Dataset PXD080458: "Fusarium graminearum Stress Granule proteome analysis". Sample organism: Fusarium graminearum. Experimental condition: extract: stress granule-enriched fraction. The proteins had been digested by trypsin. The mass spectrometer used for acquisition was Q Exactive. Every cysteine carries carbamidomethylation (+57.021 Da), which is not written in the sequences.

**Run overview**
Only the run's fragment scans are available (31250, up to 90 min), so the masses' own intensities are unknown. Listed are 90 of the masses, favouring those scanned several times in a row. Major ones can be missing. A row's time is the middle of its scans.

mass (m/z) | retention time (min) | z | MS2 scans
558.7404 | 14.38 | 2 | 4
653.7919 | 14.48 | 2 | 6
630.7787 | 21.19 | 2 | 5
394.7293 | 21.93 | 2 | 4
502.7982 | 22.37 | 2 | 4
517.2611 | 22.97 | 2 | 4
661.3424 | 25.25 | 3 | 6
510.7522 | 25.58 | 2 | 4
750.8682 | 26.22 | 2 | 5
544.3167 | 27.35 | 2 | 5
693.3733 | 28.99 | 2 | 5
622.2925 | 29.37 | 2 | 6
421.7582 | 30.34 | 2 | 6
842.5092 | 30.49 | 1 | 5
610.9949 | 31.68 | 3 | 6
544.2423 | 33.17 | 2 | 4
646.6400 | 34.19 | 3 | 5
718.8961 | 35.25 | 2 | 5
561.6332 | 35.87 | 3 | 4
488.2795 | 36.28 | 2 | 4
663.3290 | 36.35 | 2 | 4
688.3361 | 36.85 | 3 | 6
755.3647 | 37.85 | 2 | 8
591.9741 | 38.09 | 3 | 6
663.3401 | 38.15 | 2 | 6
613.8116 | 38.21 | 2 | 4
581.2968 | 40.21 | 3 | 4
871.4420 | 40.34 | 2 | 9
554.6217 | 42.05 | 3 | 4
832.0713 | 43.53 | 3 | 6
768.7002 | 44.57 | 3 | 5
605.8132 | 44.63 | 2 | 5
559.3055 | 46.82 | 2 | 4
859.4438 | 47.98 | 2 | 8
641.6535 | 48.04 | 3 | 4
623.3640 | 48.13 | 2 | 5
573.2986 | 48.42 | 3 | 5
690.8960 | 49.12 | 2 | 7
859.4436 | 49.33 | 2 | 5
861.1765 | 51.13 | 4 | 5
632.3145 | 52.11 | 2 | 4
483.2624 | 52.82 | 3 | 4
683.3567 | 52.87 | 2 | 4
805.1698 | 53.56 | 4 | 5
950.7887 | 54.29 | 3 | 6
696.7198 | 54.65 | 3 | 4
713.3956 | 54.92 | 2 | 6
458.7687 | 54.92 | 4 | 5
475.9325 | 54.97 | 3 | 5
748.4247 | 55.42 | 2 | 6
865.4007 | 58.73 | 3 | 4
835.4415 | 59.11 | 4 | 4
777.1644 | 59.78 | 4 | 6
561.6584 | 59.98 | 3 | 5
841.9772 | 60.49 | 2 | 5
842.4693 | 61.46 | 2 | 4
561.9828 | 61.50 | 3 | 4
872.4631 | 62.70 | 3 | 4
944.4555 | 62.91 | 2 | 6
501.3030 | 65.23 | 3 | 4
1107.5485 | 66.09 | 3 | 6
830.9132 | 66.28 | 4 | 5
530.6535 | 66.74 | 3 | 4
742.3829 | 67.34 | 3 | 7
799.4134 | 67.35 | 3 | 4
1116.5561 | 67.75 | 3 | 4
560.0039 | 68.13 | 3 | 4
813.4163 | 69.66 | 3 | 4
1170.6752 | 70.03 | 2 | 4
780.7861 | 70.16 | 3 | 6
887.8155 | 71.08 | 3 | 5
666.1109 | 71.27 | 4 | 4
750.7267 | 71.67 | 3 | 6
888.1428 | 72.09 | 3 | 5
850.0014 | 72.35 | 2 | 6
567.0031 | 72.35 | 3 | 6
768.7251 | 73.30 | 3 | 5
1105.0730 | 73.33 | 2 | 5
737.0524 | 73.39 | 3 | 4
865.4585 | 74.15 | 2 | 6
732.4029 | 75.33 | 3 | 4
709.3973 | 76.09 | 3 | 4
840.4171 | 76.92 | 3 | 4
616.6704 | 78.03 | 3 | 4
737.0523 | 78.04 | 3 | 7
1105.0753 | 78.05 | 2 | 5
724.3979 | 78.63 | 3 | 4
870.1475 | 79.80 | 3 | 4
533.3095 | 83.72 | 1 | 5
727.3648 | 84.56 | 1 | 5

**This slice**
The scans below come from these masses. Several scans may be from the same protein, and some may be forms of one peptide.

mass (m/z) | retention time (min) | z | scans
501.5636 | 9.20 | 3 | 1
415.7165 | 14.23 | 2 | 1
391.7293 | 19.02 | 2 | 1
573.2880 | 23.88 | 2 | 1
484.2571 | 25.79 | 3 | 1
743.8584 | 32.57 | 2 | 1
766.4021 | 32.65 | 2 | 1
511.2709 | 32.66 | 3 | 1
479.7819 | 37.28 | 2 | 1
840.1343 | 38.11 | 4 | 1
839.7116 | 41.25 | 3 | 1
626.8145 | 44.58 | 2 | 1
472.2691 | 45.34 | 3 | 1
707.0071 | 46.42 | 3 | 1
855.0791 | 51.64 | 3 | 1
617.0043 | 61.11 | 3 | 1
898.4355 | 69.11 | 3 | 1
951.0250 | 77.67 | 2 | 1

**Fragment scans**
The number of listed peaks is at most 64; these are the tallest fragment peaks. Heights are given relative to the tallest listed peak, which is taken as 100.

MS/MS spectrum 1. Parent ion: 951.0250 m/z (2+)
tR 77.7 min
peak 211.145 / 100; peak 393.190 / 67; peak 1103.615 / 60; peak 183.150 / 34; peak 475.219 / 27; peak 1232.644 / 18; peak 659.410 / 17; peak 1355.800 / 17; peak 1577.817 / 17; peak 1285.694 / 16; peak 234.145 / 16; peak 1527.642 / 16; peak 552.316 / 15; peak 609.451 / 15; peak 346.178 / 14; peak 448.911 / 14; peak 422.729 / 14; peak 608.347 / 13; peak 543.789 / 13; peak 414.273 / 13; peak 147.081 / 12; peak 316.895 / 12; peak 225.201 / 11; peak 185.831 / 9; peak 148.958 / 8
Match: IPIKSHDVGAVVHEMLR 55%; anything else 45%
Peak identities: 1577.817 = y14 | 211.145 = b2 | 183.150 = a2

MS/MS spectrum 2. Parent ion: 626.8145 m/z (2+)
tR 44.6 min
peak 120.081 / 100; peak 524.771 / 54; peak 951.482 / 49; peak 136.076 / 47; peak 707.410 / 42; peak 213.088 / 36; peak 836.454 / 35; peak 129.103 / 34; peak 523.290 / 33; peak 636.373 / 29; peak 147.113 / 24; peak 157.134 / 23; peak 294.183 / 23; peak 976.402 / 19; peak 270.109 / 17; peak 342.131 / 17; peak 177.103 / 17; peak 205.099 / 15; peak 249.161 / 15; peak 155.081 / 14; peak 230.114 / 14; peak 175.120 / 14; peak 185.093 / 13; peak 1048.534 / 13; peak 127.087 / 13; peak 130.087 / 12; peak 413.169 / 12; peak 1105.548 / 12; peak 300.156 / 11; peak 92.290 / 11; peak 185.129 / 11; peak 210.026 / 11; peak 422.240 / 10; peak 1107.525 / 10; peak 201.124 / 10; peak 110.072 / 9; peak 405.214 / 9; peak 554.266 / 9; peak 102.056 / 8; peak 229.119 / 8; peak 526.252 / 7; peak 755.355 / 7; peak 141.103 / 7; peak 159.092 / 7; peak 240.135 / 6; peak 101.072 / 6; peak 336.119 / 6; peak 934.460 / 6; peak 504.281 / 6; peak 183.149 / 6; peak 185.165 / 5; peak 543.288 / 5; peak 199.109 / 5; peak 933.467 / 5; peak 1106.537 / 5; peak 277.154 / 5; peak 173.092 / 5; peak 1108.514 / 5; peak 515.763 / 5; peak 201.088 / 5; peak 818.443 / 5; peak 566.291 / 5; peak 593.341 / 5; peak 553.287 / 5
Match: FGPDEALTQFK 99%
Peak identities: 147.113 = y1 | 294.183 = y2 | 422.240 = y3 | 523.290 = y4 | 636.373 = y5 | 707.410 = y6 | 836.454 = y7 | 951.482 = y8 | 1048.534 = y9 | 524.771 = y9^2 | 1105.548 = y10 | 553.287 = y10^2 | 205.099 = b2 | 129.103 = y1-H2O | 130.087 = y1-NH3 | 277.154 = y2-NH3 | 405.214 = y3-NH3 | 818.443 = y7-H2O | 933.467 = y8-H2O | 934.460 = y8-NH3 | 515.763 = y9-H2O^2 | 177.103 = a2 | 127.087 = internal GP-CO | 155.081 = internal GP | 157.134 = internal AL-CO | 173.092 = internal EA-CO | 185.093 = internal PD-CO | 185.129 = internal AL | 201.088 = internal EA | 213.088 = internal PD | 230.114 = internal TQ | 270.109 = internal GPD | 342.131 = internal PDE | 413.169 = internal PDEA | 526.252 = internal PDEAL | 101.072 = Imm-Q | 102.056 = Imm-E | 120.081 = Imm-F

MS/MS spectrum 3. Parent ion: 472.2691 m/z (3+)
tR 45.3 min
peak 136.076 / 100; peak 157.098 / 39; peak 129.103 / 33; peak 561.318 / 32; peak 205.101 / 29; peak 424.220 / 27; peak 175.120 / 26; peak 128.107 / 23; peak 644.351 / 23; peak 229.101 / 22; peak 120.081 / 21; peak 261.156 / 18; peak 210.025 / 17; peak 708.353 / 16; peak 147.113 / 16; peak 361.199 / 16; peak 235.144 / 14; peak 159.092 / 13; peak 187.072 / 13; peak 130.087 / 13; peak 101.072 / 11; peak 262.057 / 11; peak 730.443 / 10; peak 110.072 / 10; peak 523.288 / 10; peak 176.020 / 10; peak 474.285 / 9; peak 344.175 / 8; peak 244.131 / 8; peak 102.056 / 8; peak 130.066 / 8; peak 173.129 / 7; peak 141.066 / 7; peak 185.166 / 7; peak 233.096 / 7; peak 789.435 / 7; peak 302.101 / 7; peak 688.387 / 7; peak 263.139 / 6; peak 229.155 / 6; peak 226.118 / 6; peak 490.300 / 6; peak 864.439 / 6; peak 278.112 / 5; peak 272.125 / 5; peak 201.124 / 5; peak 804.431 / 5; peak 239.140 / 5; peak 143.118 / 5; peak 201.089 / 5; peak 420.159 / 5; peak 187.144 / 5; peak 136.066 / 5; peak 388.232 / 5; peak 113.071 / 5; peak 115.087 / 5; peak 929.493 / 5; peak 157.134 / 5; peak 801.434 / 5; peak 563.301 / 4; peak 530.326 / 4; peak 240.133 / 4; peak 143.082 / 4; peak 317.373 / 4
Match: not identified

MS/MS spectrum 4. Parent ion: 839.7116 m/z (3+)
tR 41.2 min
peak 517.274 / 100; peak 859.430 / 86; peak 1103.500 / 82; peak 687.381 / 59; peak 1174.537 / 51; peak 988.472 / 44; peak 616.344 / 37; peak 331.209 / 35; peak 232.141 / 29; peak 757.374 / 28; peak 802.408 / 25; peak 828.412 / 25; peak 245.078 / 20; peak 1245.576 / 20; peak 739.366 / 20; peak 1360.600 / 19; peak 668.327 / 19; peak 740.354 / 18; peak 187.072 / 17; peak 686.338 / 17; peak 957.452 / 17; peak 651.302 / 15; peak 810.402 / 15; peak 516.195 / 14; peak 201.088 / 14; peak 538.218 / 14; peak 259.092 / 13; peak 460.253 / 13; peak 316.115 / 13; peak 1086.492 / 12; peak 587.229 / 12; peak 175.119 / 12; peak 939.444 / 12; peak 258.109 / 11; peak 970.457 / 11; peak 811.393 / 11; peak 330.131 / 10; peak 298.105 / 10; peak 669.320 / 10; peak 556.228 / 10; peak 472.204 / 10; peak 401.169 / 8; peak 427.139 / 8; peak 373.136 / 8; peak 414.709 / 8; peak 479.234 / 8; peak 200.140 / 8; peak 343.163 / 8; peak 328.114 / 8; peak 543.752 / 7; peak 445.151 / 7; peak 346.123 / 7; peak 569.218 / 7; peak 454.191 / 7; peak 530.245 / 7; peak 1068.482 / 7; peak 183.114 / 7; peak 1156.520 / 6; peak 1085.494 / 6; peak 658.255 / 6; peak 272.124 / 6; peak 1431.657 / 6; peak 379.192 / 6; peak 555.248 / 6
Match: QVDETLAAEEADAADEGDAVGEVGR 99%
Peak identities: 175.119 = y1 | 232.141 = y2 | 331.209 = y3 | 460.253 = y4 | 517.274 = y5 | 616.344 = y6 | 687.381 = y7 | 802.408 = y8 | 859.430 = y9 | 988.472 = y10 | 1103.500 = y11 | 1174.537 = y12 | 1245.576 = y13 | 1360.600 = y14 | 343.163 = b3 | 472.204 = b4 | 686.338 = b6 | 757.374 = b7 | 828.412 = b8 | 957.452 = b9 | 1086.492 = b10 | 970.457 = y10-H2O | 1085.494 = y11-H2O | 1156.520 = y12-H2O | 454.191 = b4-H2O | 555.248 = b5-H2O | 556.228 = b5-NH3 | 668.327 = b6-H2O | 739.366 = b7-H2O | 740.354 = b7-NH3 | 810.402 = b8-H2O | 811.393 = b8-NH3 | 939.444 = b9-H2O | 1068.482 = b10-H2O | 200.140 = a2 | 187.072 = internal AD | 201.088 = internal AE | 245.078 = internal DE | 258.109 = internal ADA | 259.092 = internal EE | 272.124 = internal AAE | 298.105 = internal EAD-H2O | 316.115 = internal EAD | 328.114 = internal DET-H2O | 330.131 = internal AEE | 346.123 = internal DET | 373.136 = internal DAAD | 401.169 = internal AAEE

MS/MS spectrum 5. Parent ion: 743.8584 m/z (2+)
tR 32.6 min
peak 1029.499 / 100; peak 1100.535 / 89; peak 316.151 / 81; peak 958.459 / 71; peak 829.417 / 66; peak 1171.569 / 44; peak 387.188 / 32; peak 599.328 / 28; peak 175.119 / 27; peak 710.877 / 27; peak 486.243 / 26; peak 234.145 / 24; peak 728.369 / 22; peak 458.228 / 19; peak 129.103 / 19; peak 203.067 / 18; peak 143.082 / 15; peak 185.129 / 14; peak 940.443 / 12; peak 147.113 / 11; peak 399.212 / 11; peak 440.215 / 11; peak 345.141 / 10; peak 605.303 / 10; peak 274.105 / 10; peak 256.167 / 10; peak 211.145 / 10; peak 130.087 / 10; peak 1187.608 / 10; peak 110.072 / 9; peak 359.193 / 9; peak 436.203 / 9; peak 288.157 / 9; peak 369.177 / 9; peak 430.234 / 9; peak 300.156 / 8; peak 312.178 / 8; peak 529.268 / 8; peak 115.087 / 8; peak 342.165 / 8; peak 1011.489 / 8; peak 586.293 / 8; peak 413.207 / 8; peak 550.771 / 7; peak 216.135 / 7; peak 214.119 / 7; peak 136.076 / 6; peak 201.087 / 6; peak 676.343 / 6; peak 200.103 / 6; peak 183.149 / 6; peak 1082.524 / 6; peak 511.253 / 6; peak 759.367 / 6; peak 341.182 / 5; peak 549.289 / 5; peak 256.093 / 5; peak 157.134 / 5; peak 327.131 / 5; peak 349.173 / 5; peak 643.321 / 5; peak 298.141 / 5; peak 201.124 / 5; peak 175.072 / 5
Match: SDLAAAETELSSHR 99%
Peak identities: 175.119 = y1 | 312.178 = y2 | 399.212 = y3 | 486.243 = y4 | 599.328 = y5 | 728.369 = y6 | 829.417 = y7 | 958.459 = y8 | 1029.499 = y9 | 1100.535 = y10 | 550.771 = y10^2 | 1171.569 = y11 | 586.293 = y11^2 | 203.067 = b2 | 316.151 = b3 | 387.188 = b4 | 458.228 = b5 | 529.268 = b6 | 940.443 = y8-H2O | 1011.489 = y9-H2O | 1082.524 = y10-H2O | 298.141 = b3-H2O | 369.177 = b4-H2O | 440.215 = b5-H2O | 511.253 = b6-H2O | 175.072 = a2 | 288.157 = a3 | 359.193 = a4 | 430.234 = a5 | 115.087 = internal AA-CO | 143.082 = internal AA | 157.134 = internal LA-CO | 185.129 = internal LA | 201.087 = internal AE | 201.124 = internal LS | 214.119 = internal AAA | 256.167 = internal LAA | 300.156 = internal DLA | 110.072 = Imm-H

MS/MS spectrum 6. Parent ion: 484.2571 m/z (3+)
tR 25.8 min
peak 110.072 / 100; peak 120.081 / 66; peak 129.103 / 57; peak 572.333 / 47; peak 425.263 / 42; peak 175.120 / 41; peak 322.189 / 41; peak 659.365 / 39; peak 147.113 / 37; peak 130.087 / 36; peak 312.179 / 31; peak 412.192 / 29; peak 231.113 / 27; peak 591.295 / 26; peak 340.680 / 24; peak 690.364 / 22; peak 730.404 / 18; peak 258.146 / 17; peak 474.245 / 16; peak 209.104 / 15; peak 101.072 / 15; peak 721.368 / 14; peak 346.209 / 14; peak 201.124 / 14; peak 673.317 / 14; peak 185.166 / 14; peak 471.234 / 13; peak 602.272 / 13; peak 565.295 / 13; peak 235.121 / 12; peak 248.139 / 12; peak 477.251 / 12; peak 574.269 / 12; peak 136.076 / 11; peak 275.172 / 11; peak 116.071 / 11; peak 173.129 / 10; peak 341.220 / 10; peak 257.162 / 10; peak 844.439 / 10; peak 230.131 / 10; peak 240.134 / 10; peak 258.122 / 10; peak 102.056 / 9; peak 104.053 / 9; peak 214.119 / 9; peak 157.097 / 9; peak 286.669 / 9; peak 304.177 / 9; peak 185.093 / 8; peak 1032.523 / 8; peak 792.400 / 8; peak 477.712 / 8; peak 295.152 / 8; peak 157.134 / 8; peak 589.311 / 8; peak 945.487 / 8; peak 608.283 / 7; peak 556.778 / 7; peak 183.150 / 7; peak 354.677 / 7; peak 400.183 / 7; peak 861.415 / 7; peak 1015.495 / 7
Match: IAHPSTNASFLHR 99%
Peak identities: 175.120 = y1 | 312.179 = y2 | 425.263 = y3 | 572.333 = y4 | 286.669 = y4^2 | 659.365 = y5 | 730.404 = y6 | 844.439 = y7 | 945.487 = y8 | 1032.523 = y9 | 565.295 = y10^2 | 322.189 = b3 | 721.368 = b7 | 792.400 = b8 | 295.152 = y2-NH3 | 1015.495 = y9-NH3 | 556.778 = y10-NH3^2 | 304.177 = b3-H2O | 589.311 = b6-H2O | 861.415 = b9-H2O | 157.134 = a2 | 157.097 = internal PS-CO | 185.093 = internal PS | 209.104 = internal AH | 235.121 = internal HP | 400.183 = internal PSTN | 110.072 = Imm-H | 120.081 = Imm-F

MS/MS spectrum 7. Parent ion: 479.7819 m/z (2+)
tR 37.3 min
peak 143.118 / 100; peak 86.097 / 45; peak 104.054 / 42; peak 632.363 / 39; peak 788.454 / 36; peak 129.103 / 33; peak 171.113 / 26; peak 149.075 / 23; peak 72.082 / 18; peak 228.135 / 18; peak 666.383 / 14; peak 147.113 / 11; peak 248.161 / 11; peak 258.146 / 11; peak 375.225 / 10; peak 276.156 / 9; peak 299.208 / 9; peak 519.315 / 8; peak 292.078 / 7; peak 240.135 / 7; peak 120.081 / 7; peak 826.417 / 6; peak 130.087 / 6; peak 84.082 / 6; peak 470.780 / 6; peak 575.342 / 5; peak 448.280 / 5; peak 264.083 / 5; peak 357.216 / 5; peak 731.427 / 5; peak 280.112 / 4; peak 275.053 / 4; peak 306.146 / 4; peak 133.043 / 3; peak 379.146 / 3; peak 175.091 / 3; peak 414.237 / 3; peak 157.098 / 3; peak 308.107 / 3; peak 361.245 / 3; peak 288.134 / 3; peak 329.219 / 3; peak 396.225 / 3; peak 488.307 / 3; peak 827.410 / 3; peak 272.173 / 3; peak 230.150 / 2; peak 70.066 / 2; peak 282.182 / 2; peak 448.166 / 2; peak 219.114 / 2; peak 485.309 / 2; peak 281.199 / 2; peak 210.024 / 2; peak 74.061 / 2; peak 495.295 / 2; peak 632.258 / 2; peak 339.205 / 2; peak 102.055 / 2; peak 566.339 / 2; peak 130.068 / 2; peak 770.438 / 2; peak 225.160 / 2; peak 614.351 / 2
Match: GLGVGSLVEK 99%
Peak identities: 147.113 = y1 | 276.156 = y2 | 375.225 = y3 | 488.307 = y4 | 575.342 = y5 | 632.363 = y6 | 731.427 = y7 | 788.454 = y8 | 171.113 = b2 | 228.135 = b3 | 129.103 = y1-H2O | 130.087 = y1-NH3 | 258.146 = y2-H2O | 357.216 = y3-H2O | 614.351 = y6-H2O | 770.438 = y8-H2O | 143.118 = a2 | 470.780 = precursor-H2O^2 | 157.098 = internal GV | 72.082 = Imm-V | 84.082 = Imm-K-NH3 | 86.097 = Imm-L/I | 102.055 = Imm-E

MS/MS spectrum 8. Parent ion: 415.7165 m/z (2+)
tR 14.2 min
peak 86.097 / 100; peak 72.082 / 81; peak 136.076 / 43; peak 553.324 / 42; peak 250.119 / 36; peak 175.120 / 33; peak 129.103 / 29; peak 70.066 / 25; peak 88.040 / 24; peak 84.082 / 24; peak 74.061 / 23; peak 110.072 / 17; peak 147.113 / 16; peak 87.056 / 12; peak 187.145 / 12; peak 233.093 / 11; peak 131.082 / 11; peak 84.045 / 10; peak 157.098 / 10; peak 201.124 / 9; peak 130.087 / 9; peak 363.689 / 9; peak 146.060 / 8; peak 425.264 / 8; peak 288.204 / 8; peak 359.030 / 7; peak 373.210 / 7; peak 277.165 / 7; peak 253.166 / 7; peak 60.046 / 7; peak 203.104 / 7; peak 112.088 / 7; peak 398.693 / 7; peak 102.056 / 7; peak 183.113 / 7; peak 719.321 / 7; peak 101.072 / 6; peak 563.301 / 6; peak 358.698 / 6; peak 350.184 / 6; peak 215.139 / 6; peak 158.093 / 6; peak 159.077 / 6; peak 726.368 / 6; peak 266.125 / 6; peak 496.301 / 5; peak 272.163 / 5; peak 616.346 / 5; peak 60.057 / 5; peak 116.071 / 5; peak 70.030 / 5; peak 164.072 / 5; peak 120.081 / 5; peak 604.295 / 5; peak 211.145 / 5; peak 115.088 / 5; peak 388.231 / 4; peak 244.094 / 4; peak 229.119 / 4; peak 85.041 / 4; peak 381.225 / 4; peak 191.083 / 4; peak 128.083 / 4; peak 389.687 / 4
Match: NYGAHLR 99%
Peak identities: 175.120 = y1 | 288.204 = y2 | 425.264 = y3 | 496.301 = y4 | 553.324 = y5 | 277.165 = y5^2 | 358.698 = y6^2 | 158.093 = y1-NH3 | 350.184 = y6-NH3^2 | 87.056 = a1 | 250.119 = a2 | 266.125 = internal GAH | 86.097 = Imm-L/I | 110.072 = Imm-H | 112.088 = Imm-R-NH3 | 136.076 = Imm-Y

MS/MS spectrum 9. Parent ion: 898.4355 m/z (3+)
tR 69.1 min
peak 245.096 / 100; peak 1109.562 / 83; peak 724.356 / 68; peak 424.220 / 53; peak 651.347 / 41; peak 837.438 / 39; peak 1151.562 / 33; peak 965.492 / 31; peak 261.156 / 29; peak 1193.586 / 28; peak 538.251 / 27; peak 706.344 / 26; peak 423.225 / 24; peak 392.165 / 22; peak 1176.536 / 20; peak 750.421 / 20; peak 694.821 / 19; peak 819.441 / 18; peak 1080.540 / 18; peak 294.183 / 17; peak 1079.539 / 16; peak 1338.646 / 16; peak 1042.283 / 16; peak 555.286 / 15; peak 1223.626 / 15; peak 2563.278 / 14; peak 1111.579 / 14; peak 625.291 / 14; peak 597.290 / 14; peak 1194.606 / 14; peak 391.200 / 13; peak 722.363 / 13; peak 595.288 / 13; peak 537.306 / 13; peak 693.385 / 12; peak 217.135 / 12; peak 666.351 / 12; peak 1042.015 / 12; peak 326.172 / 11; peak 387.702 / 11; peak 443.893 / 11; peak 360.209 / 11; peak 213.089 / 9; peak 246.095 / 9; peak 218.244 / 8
Match: [Acetyl]-AMFPPVEDSVLQNNPDFVNLYNK 90%
Peak identities: 261.156 = y2 | 424.220 = y3 | 537.306 = y4 | 651.347 = y5 | 326.172 = y5^2 | 750.421 = y6 | 1109.562 = y9 | 555.286 = y9^2 | 1151.562 = y20^2 | 245.096 = b2 | 392.165 = b3 | 724.356 = y12-H2O^2 | 1338.646 = b12-H2O | 213.089 = internal PD | 294.183 = internal PPV | 391.200 = internal NLY | 423.225 = internal PPVE | 538.251 = internal PPVED

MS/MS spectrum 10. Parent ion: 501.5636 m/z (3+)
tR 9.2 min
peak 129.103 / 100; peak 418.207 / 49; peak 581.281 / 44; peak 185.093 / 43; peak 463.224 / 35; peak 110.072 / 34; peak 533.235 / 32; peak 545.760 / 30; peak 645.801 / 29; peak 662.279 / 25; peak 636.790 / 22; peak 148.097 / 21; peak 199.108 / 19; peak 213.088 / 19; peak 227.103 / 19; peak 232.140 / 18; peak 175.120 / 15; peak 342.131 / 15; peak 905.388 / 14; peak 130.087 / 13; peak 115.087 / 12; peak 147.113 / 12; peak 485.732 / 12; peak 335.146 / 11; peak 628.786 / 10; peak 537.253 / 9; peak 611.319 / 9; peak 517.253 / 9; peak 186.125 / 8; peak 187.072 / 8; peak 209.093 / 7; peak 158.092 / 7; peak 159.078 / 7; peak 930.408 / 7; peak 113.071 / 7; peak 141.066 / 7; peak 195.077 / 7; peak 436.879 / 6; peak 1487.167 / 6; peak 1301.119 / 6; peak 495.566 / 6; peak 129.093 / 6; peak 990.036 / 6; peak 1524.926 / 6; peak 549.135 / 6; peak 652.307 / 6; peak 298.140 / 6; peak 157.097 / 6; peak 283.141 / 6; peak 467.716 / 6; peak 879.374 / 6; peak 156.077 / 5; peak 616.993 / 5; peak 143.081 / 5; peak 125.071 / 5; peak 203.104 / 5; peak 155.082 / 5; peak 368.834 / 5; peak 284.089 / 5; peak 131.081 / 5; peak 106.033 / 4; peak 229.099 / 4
Match: DPEAGKDKEDGEGR 99%
Peak identities: 175.120 = y1 | 232.140 = y2 | 418.207 = y4 | 533.235 = y5 | 662.279 = y6 | 905.388 = y8 | 517.253 = y9^2 | 545.760 = y10^2 | 581.281 = y11^2 | 645.801 = y12^2 | 463.224 = y13^3 | 213.088 = b2 | 342.131 = b3 | 485.732 = b9^2 | 158.092 = y1-NH3 | 537.253 = y10-NH3^2 | 636.790 = y12-H2O^2 | 195.077 = b2-H2O | 185.093 = a2 | 495.566 = precursor-H2O^3 | 159.078 = internal GE-CO | 186.125 = internal GK | 187.072 = internal GE | 199.108 = internal PE-CO | 209.093 = internal PE-H2O | 227.103 = internal PE | 298.140 = internal PEA

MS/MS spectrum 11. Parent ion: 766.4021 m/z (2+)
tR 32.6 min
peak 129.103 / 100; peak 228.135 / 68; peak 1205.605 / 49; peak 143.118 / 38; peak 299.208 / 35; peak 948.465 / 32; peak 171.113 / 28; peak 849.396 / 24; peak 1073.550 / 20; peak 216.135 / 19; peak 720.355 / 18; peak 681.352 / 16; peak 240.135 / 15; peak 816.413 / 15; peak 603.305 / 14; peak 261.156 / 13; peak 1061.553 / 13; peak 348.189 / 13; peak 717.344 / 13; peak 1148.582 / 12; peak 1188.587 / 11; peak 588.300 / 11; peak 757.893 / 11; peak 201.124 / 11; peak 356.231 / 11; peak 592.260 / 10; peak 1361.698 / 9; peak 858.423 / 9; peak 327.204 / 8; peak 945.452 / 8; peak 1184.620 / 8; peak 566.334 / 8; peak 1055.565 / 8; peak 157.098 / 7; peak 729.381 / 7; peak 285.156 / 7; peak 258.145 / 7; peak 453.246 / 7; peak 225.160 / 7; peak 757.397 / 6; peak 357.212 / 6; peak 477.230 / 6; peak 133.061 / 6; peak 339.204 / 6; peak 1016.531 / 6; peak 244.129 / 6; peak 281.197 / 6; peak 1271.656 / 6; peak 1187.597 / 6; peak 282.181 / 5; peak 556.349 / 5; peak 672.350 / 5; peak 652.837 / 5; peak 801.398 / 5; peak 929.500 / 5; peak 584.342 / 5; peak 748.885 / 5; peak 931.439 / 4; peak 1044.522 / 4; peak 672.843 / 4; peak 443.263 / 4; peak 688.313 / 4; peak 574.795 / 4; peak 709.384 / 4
Compared with scan 7, the neutral mass is about 573.24 Da heavier. Recurring here: scan 7's b2 and b3. Moved by the same mass: scan 7's y1 to 720.355 (y6 here), y2 to 849.396 (y7 here), y3 to 948.465 (y8 here), y4 to 1061.553 (y9 here), y5 to 1148.582 (y10 here).
Match: GLGVGSLVEKDESKN 99%
Peak identities: 133.061 = y1 | 261.156 = y2 | 348.189 = y3 | 477.230 = y4 | 592.260 = y5 | 720.355 = y6 | 849.396 = y7 | 948.465 = y8 | 1061.553 = y9 | 1148.582 = y10 | 574.795 = y10^2 | 1205.605 = y11 | 603.305 = y11^2 | 652.837 = y12^2 | 1361.698 = y13 | 681.352 = y13^2 | 171.113 = b2 | 228.135 = b3 | 327.204 = b4 | 584.342 = b7 | 1184.620 = b12 | 1271.656 = b13 | 244.129 = y2-NH3 | 931.439 = y8-NH3 | 1044.522 = y9-NH3 | 1187.597 = y11-H2O | 1188.587 = y11-NH3 | 672.350 = y13-H2O^2 | 672.843 = y13-NH3^2 | 729.381 = y14-NH3^2 | 453.246 = b6-H2O | 566.334 = b7-H2O | 143.118 = a2 | 299.208 = a4 | 556.349 = a7 | 757.397 = precursor-H2O^2 | 757.893 = precursor-NH3^2 | 129.103 = internal GV-CO | 157.098 = internal GV | 201.124 = internal SL | 216.135 = internal SK | 240.135 = internal EK-H2O | 258.145 = internal EK | 339.204 = internal VEK-H2O | 357.212 = internal VEK

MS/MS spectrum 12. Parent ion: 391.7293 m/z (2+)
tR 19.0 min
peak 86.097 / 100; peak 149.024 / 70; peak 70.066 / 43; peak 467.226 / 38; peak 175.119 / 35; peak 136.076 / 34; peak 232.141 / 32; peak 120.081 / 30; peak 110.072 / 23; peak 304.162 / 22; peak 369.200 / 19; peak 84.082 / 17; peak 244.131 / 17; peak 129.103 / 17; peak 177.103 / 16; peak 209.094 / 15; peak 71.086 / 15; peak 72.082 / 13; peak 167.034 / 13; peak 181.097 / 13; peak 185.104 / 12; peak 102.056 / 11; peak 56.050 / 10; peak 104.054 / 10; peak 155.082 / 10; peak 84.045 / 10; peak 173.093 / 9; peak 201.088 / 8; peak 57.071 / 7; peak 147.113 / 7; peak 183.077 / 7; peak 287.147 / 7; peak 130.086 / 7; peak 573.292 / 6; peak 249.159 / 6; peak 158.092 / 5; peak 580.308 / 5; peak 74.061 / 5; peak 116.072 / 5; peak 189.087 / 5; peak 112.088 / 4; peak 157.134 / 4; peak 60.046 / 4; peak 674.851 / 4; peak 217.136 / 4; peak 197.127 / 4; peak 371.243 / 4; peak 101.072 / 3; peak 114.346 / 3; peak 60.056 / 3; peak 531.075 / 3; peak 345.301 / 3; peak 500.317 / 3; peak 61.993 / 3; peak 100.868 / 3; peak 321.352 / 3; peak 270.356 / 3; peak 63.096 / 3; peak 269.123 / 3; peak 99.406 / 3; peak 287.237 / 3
Match: no confident match

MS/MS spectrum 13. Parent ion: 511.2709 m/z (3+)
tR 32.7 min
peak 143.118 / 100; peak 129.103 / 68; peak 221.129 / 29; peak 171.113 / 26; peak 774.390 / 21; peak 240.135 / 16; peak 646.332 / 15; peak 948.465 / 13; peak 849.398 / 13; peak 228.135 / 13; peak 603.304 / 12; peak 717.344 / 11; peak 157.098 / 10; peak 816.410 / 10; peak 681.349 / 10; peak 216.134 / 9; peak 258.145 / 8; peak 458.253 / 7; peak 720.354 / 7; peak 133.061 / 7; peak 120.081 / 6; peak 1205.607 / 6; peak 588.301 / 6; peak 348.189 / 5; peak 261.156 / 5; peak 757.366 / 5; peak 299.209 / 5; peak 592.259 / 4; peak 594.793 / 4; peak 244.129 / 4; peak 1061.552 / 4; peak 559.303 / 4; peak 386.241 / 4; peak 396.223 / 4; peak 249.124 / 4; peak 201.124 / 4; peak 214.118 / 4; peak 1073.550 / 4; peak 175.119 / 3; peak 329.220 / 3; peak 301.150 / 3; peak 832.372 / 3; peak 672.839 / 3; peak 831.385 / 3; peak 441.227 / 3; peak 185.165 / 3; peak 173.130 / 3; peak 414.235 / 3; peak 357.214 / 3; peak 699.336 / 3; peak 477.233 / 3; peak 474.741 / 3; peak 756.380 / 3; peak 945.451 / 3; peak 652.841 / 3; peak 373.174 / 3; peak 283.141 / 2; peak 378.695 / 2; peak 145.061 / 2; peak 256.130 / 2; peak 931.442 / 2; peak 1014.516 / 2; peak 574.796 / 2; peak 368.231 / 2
The same neutral mass as scan 11, at another charge and at about the same time. Recurring here: that scan's y7, y8, y9, y10^2, y11, y11^2, y12^2 and y13^2.
Match: GLGVGSLVEKDESKN 99%
Peak identities: 133.061 = y1 | 261.156 = y2 | 348.189 = y3 | 477.233 = y4 | 592.259 = y5 | 720.354 = y6 | 849.398 = y7 | 948.465 = y8 | 474.741 = y8^2 | 1061.552 = y9 | 574.796 = y10^2 | 1205.607 = y11 | 603.304 = y11^2 | 652.841 = y12^2 | 681.349 = y13^2 | 171.113 = b2 | 228.135 = b3 | 244.129 = y2-NH3 | 831.385 = y7-H2O | 832.372 = y7-NH3 | 931.442 = y8-NH3 | 594.793 = y11-NH3^2 | 672.839 = y13-NH3^2 | 143.118 = a2 | 129.103 = internal GV-CO | 145.061 = internal GS | 157.098 = internal GV | 173.130 = internal SL-CO | 201.124 = internal SL | 214.118 = internal GVG | 216.134 = internal SK | 240.135 = internal EK-H2O | 258.145 = internal EK | 301.150 = internal GVGS | 357.214 = internal VEK | 373.174 = internal EKD

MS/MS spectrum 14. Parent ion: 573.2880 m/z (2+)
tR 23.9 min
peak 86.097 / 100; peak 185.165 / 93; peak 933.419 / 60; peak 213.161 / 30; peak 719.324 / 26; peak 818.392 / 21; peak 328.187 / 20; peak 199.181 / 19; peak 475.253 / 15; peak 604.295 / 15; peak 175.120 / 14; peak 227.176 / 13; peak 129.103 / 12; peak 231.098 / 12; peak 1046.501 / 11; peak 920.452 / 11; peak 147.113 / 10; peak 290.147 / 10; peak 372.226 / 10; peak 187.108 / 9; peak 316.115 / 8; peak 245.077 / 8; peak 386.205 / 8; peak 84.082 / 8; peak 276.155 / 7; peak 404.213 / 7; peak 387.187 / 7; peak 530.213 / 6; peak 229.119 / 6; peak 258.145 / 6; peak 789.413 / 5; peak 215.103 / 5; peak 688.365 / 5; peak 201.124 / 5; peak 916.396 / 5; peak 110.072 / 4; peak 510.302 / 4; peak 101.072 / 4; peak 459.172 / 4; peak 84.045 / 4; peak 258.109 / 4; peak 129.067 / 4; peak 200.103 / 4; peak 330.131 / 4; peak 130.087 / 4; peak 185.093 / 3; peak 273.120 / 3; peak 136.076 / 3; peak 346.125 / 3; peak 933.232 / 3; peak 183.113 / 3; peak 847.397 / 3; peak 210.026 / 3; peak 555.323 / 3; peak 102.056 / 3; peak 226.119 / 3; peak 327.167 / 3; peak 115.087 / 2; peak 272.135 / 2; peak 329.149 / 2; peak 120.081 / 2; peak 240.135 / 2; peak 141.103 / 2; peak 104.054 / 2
Match: VLDVDEAQEK 99%
Peak identities: 147.113 = y1 | 276.155 = y2 | 404.213 = y3 | 475.253 = y4 | 604.295 = y5 | 719.324 = y6 | 818.392 = y7 | 933.419 = y8 | 1046.501 = y9 | 213.161 = b2 | 328.187 = b3 | 129.103 = y1-H2O | 130.087 = y1-NH3 | 258.145 = y2-H2O | 386.205 = y3-H2O | 387.187 = y3-NH3 | 916.396 = y8-NH3 | 185.165 = a2 | 187.108 = internal DV-CO | 200.103 = internal AQ | 201.124 = internal LD-CO | 215.103 = internal DV | 229.119 = internal LD | 245.077 = internal DE | 258.109 = internal QE | 316.115 = internal DEA | 329.149 = internal EAQ | 330.131 = internal DVD | 459.172 = internal DVDE | 84.045 = Imm-E-H2O | 84.082 = Imm-K-NH3 | 86.097 = Imm-L/I | 101.072 = Imm-Q | 102.056 = Imm-E

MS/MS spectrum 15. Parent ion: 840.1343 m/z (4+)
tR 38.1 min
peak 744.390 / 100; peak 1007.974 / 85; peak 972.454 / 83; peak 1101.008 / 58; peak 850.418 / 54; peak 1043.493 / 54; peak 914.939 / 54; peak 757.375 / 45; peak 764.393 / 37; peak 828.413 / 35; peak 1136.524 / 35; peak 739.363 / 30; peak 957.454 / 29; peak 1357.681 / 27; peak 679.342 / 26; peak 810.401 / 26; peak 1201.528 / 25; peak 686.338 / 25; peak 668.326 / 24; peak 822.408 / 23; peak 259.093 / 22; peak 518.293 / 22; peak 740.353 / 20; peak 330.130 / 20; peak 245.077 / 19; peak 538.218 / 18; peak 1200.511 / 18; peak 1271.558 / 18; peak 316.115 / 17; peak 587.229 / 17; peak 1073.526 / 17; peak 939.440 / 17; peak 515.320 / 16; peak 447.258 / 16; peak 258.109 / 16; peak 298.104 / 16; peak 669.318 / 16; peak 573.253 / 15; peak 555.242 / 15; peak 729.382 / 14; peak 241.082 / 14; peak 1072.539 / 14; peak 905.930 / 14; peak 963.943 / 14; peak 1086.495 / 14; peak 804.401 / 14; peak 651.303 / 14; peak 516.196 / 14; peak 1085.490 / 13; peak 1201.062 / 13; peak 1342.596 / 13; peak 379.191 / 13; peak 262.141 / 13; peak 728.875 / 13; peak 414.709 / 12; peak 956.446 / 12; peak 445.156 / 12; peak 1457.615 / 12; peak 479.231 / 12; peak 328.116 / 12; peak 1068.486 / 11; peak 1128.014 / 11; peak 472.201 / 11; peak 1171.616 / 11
Relative to scan 4, this peptide measures about 840.40 Da heavier. Shared peaks include scan 4's b4, b6, b7, b8, b9 and b10. Moved by the same mass: scan 4's y2 to 1072.539 (y10 here), y3 to 1171.616 (y11 here), y5 to 1357.681 (y13 here).
Match: QVDETLAAEEADAADEGDAVGEVGRDPEAGKDK 99%
Peak identities: 262.141 = y2 | 447.258 = y4 | 518.293 = y5 | 744.390 = y7 | 1072.539 = y10 | 1171.616 = y11 | 1357.681 = y13 | 679.342 = y13^2 | 728.875 = y14^2 | 764.393 = y15^2 | 850.418 = y17^2 | 914.939 = y18^2 | 972.454 = y19^2 | 1007.974 = y20^2 | 1043.493 = y21^2 | 1101.008 = y22^2 | 1136.524 = y23^2 | 472.201 = b4 | 573.253 = b5 | 686.338 = b6 | 757.375 = b7 | 828.413 = b8 | 957.454 = b9 | 1086.495 = b10 | 905.930 = y18-H2O^2 | 963.943 = y19-NH3^2 | 1128.014 = y23-NH3^2 | 555.242 = b5-H2O | 668.326 = b6-H2O | 739.363 = b7-H2O | 740.353 = b7-NH3 | 810.401 = b8-H2O | 939.440 = b9-H2O | 1068.486 = b10-H2O | 729.382 = a7 | 241.082 = internal EE-H2O | 245.077 = internal DE | 258.109 = internal ADA | 259.093 = internal EE | 298.104 = internal EAD-H2O | 316.115 = internal EAD | 330.130 = internal AEE | 445.156 = internal EEAD

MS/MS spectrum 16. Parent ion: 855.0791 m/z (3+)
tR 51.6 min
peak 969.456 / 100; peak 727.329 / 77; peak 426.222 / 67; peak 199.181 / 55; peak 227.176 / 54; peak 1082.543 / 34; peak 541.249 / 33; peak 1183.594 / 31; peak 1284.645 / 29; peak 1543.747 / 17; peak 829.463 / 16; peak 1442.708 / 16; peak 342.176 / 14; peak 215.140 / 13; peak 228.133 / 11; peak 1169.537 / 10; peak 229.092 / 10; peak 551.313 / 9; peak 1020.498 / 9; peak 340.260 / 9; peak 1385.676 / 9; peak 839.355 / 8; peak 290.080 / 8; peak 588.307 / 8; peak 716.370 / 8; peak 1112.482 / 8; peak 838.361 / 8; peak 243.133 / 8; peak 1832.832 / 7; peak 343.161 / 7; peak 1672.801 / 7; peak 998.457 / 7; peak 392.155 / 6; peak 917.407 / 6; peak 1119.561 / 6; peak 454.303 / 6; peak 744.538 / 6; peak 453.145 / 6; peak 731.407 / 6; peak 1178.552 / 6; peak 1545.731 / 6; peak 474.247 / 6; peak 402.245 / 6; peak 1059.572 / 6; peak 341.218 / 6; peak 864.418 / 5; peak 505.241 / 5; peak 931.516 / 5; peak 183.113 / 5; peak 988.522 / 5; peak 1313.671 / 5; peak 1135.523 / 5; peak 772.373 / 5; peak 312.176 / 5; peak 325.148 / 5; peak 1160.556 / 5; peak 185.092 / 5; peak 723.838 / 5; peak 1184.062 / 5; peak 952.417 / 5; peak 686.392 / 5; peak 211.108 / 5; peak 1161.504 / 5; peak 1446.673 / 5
Match: ILLNNYCETGTTTLIEWDGGHR 99%
Peak identities: 312.176 = y2 | 426.222 = y4 | 541.249 = y5 | 727.329 = y6 | 969.456 = y8 | 1082.543 = y9 | 1183.594 = y10 | 1284.645 = y11 | 1385.676 = y12 | 1442.708 = y13 | 1543.747 = y14 | 772.373 = y14^2 | 1672.801 = y15 | 1832.832 = y16 | 998.457 = y17^2 | 1112.482 = y19^2 | 227.176 = b2 | 340.260 = b3 | 454.303 = b4 | 731.407 = b6 | 1020.498 = b8 | 1178.552 = b10 | 838.361 = y7-H2O | 839.355 = y7-NH3 | 952.417 = y8-NH3 | 551.313 = b5-NH3 | 1160.556 = b10-H2O | 199.181 = a2 | 215.140 = internal TL | 228.133 = internal LN | 229.092 = internal NN | 243.133 = internal IE | 290.080 = internal CE | 341.218 = internal LLN | 342.176 = internal LNN | 392.155 = internal NNY | 453.145 = internal YCE | 505.241 = internal LNNY

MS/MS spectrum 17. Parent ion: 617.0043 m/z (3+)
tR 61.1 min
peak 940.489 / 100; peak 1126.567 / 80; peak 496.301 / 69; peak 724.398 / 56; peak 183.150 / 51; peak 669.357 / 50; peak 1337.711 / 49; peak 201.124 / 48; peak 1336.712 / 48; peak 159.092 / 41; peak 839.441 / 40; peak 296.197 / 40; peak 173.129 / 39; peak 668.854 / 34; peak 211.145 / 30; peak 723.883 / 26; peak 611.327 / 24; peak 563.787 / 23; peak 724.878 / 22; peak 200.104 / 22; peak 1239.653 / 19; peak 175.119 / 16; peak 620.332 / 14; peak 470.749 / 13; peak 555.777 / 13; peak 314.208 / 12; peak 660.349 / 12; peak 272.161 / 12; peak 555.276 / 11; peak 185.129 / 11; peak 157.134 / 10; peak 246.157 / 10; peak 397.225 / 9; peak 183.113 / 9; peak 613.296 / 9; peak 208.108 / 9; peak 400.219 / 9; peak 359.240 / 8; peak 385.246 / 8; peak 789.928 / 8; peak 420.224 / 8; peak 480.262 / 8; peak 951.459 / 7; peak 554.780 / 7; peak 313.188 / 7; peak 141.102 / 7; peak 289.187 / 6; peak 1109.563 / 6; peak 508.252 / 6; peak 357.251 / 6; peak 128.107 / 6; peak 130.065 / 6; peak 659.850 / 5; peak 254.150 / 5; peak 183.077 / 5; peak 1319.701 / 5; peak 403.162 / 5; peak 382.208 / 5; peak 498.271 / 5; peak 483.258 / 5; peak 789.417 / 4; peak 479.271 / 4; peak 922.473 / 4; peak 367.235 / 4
Match: LSLAQPLWTDIDHLAR 99%
Peak identities: 175.119 = y1 | 246.157 = y2 | 359.240 = y3 | 496.301 = y4 | 611.327 = y5 | 839.441 = y7 | 420.224 = y7^2 | 940.489 = y8 | 470.749 = y8^2 | 1126.567 = y9 | 563.787 = y9^2 | 1239.653 = y10 | 620.332 = y10^2 | 1336.712 = y11 | 668.854 = y11^2 | 201.124 = b2 | 314.208 = b3 | 385.246 = b4 | 479.271 = y4-NH3 | 922.473 = y8-H2O | 554.780 = y9-H2O^2 | 555.276 = y9-NH3^2 | 659.850 = y11-H2O^2 | 660.349 = y11-NH3^2 | 723.883 = y12-H2O^2 | 183.113 = b2-H2O | 296.197 = b3-H2O | 367.235 = b4-H2O | 173.129 = a2 | 357.251 = a4 | 157.134 = internal LA-CO | 183.150 = internal PL-CO | 185.129 = internal LA | 200.104 = internal AQ | 211.145 = internal PL | 254.150 = internal SLA-H2O | 272.161 = internal SLA | 313.188 = internal LAQ | 397.225 = internal PLW | 400.219 = internal SLAQ | 403.162 = internal WTD | 498.271 = internal PLWT | 613.296 = internal PLWTD | 159.092 = Imm-W | 555.777 = y9-NH3^2 iso1 | 669.357 = y11^2 iso1 | 1337.711 = y11 iso1

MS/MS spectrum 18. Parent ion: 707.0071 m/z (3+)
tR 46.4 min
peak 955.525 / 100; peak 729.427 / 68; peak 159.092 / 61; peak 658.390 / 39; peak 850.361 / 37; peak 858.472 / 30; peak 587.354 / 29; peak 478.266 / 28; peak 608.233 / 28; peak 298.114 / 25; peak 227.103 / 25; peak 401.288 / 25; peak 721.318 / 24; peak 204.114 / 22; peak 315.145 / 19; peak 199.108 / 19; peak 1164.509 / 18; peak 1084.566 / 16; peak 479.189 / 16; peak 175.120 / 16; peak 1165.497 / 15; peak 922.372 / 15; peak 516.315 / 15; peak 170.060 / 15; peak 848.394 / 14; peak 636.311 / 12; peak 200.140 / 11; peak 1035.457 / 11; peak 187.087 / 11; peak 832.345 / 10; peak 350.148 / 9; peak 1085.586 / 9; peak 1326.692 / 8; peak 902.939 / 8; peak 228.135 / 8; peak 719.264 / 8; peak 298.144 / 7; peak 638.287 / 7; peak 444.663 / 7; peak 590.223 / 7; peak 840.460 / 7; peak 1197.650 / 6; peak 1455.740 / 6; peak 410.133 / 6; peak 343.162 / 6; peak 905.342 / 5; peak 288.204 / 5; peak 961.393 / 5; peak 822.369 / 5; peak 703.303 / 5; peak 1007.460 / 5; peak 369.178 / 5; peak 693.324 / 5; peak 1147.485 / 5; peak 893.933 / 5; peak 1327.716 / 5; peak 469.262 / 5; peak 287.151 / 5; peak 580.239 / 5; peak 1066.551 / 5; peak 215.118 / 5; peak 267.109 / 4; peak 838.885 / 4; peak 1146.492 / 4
Match: WQPDHEEIEPEAAADLIR 99%
Peak identities: 175.120 = y1 | 288.204 = y2 | 401.288 = y3 | 516.315 = y4 | 587.354 = y5 | 658.390 = y6 | 729.427 = y7 | 858.472 = y8 | 955.525 = y9 | 478.266 = y9^2 | 1084.566 = y10 | 1197.650 = y11 | 1326.692 = y12 | 1455.740 = y13 | 902.939 = y16^2 | 315.145 = b2 | 922.372 = b7 | 1035.457 = b8 | 1164.509 = b9 | 840.460 = y8-H2O | 469.262 = y9-H2O^2 | 1066.551 = y10-H2O | 893.933 = y16-H2O^2 | 905.342 = b7-NH3 | 1146.492 = b9-H2O | 287.151 = a2 | 1007.460 = a8 | 199.108 = internal EP-CO | 227.103 = internal EP | 267.109 = internal HE | 343.162 = internal EAAA | 350.148 = internal PDH | 369.178 = internal PEAA | 479.189 = internal PDHE | 608.233 = internal PDHEE | 721.318 = internal PDHEEI | 159.092 = Imm-W | 1147.485 = b9-H2O iso1

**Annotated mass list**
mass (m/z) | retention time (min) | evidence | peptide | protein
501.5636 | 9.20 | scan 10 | DPEAGKDKEDGEGR | N-acetyltransferase domain-containing protein (A0A2H3FF89)
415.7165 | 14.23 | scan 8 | NYGAHLR | FGRRES_10745
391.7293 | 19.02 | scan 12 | not assigned | -
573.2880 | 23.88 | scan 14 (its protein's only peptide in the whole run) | VLDVDEAQEK | NAD(P)-binding domain-containing protein (A0A4E9EEV7) (rests on one peptide)
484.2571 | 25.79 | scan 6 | IAHPSTNASFLHR | FGRRES_10745
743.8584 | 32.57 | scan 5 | SDLAAAETELSSHR | FGRRES_10745
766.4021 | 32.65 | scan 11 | GLGVGSLVEKDESKN | N-acetyltransferase domain-containing protein (A0A2H3FF89)
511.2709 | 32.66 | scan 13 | GLGVGSLVEKDESKN | N-acetyltransferase domain-containing protein (A0A2H3FF89)
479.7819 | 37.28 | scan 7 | GLGVGSLVEK | N-acetyltransferase domain-containing protein (A0A2H3FF89)
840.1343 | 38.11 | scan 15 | QVDETLAAEEADAADEGDAVGEVGRDPEAGKDK | N-acetyltransferase domain-containing protein (A0A2H3FF89)
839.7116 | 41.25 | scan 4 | QVDETLAAEEADAADEGDAVGEVGR | N-acetyltransferase domain-containing protein (A0A2H3FF89)
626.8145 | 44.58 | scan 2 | FGPDEALTQFK | Serine hydrolase domain-containing protein (A0A2H3G7Q3)
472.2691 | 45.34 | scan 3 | not assigned | -
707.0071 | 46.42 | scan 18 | WQPDHEEIEPEAAADLIR | Serine hydrolase domain-containing protein (A0A2H3G7Q3)
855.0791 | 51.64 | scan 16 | ILLNNYCETGTTTLIEWDGGHR | Serine hydrolase domain-containing protein (A0A2H3G7Q3)
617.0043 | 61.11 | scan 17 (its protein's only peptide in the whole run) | LSLAQPLWTDIDHLAR | histone acetyltransferase (A0A9N8RBK7) (rests on one peptide)
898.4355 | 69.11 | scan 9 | [Acetyl]-AMFPPVEDSVLQNNPDFVNLYNK | FGRRES_10745
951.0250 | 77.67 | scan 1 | IPIKSHDVGAVVHEMLR (uncertain) | Serine hydrolase domain-containing protein (A0A2H3G7Q3), if the peptide is right

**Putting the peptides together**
- Scans 2, 16 and 18: 3 peptides of Serine hydrolase domain-containing protein (FUG_LOCUS55100, A0A2H3G7Q3, Gibberella zeae). These scans cover residues 79-96, 139-149 and 216-237 of its 265 residues. Scan 1 may belong here too.
- Scans 4, 7, 10, 11, 13 and 15: 5 peptides of N-acetyltransferase domain-containing protein (FUG_LOCUS34986, A0A2H3FF89, Gibberella zeae). These scans cover residues 167-205 and 214-228 of its 228 residues.
- Scans 5, 6, 8 and 9: 4 peptides of Uncharacterized protein FGSG_10745 (FGRRES_10745, Q4HWB3, Gibberella zeae). These scans cover residues 2-24, 171-183, 197-210 and 286-292 of its 353 residues.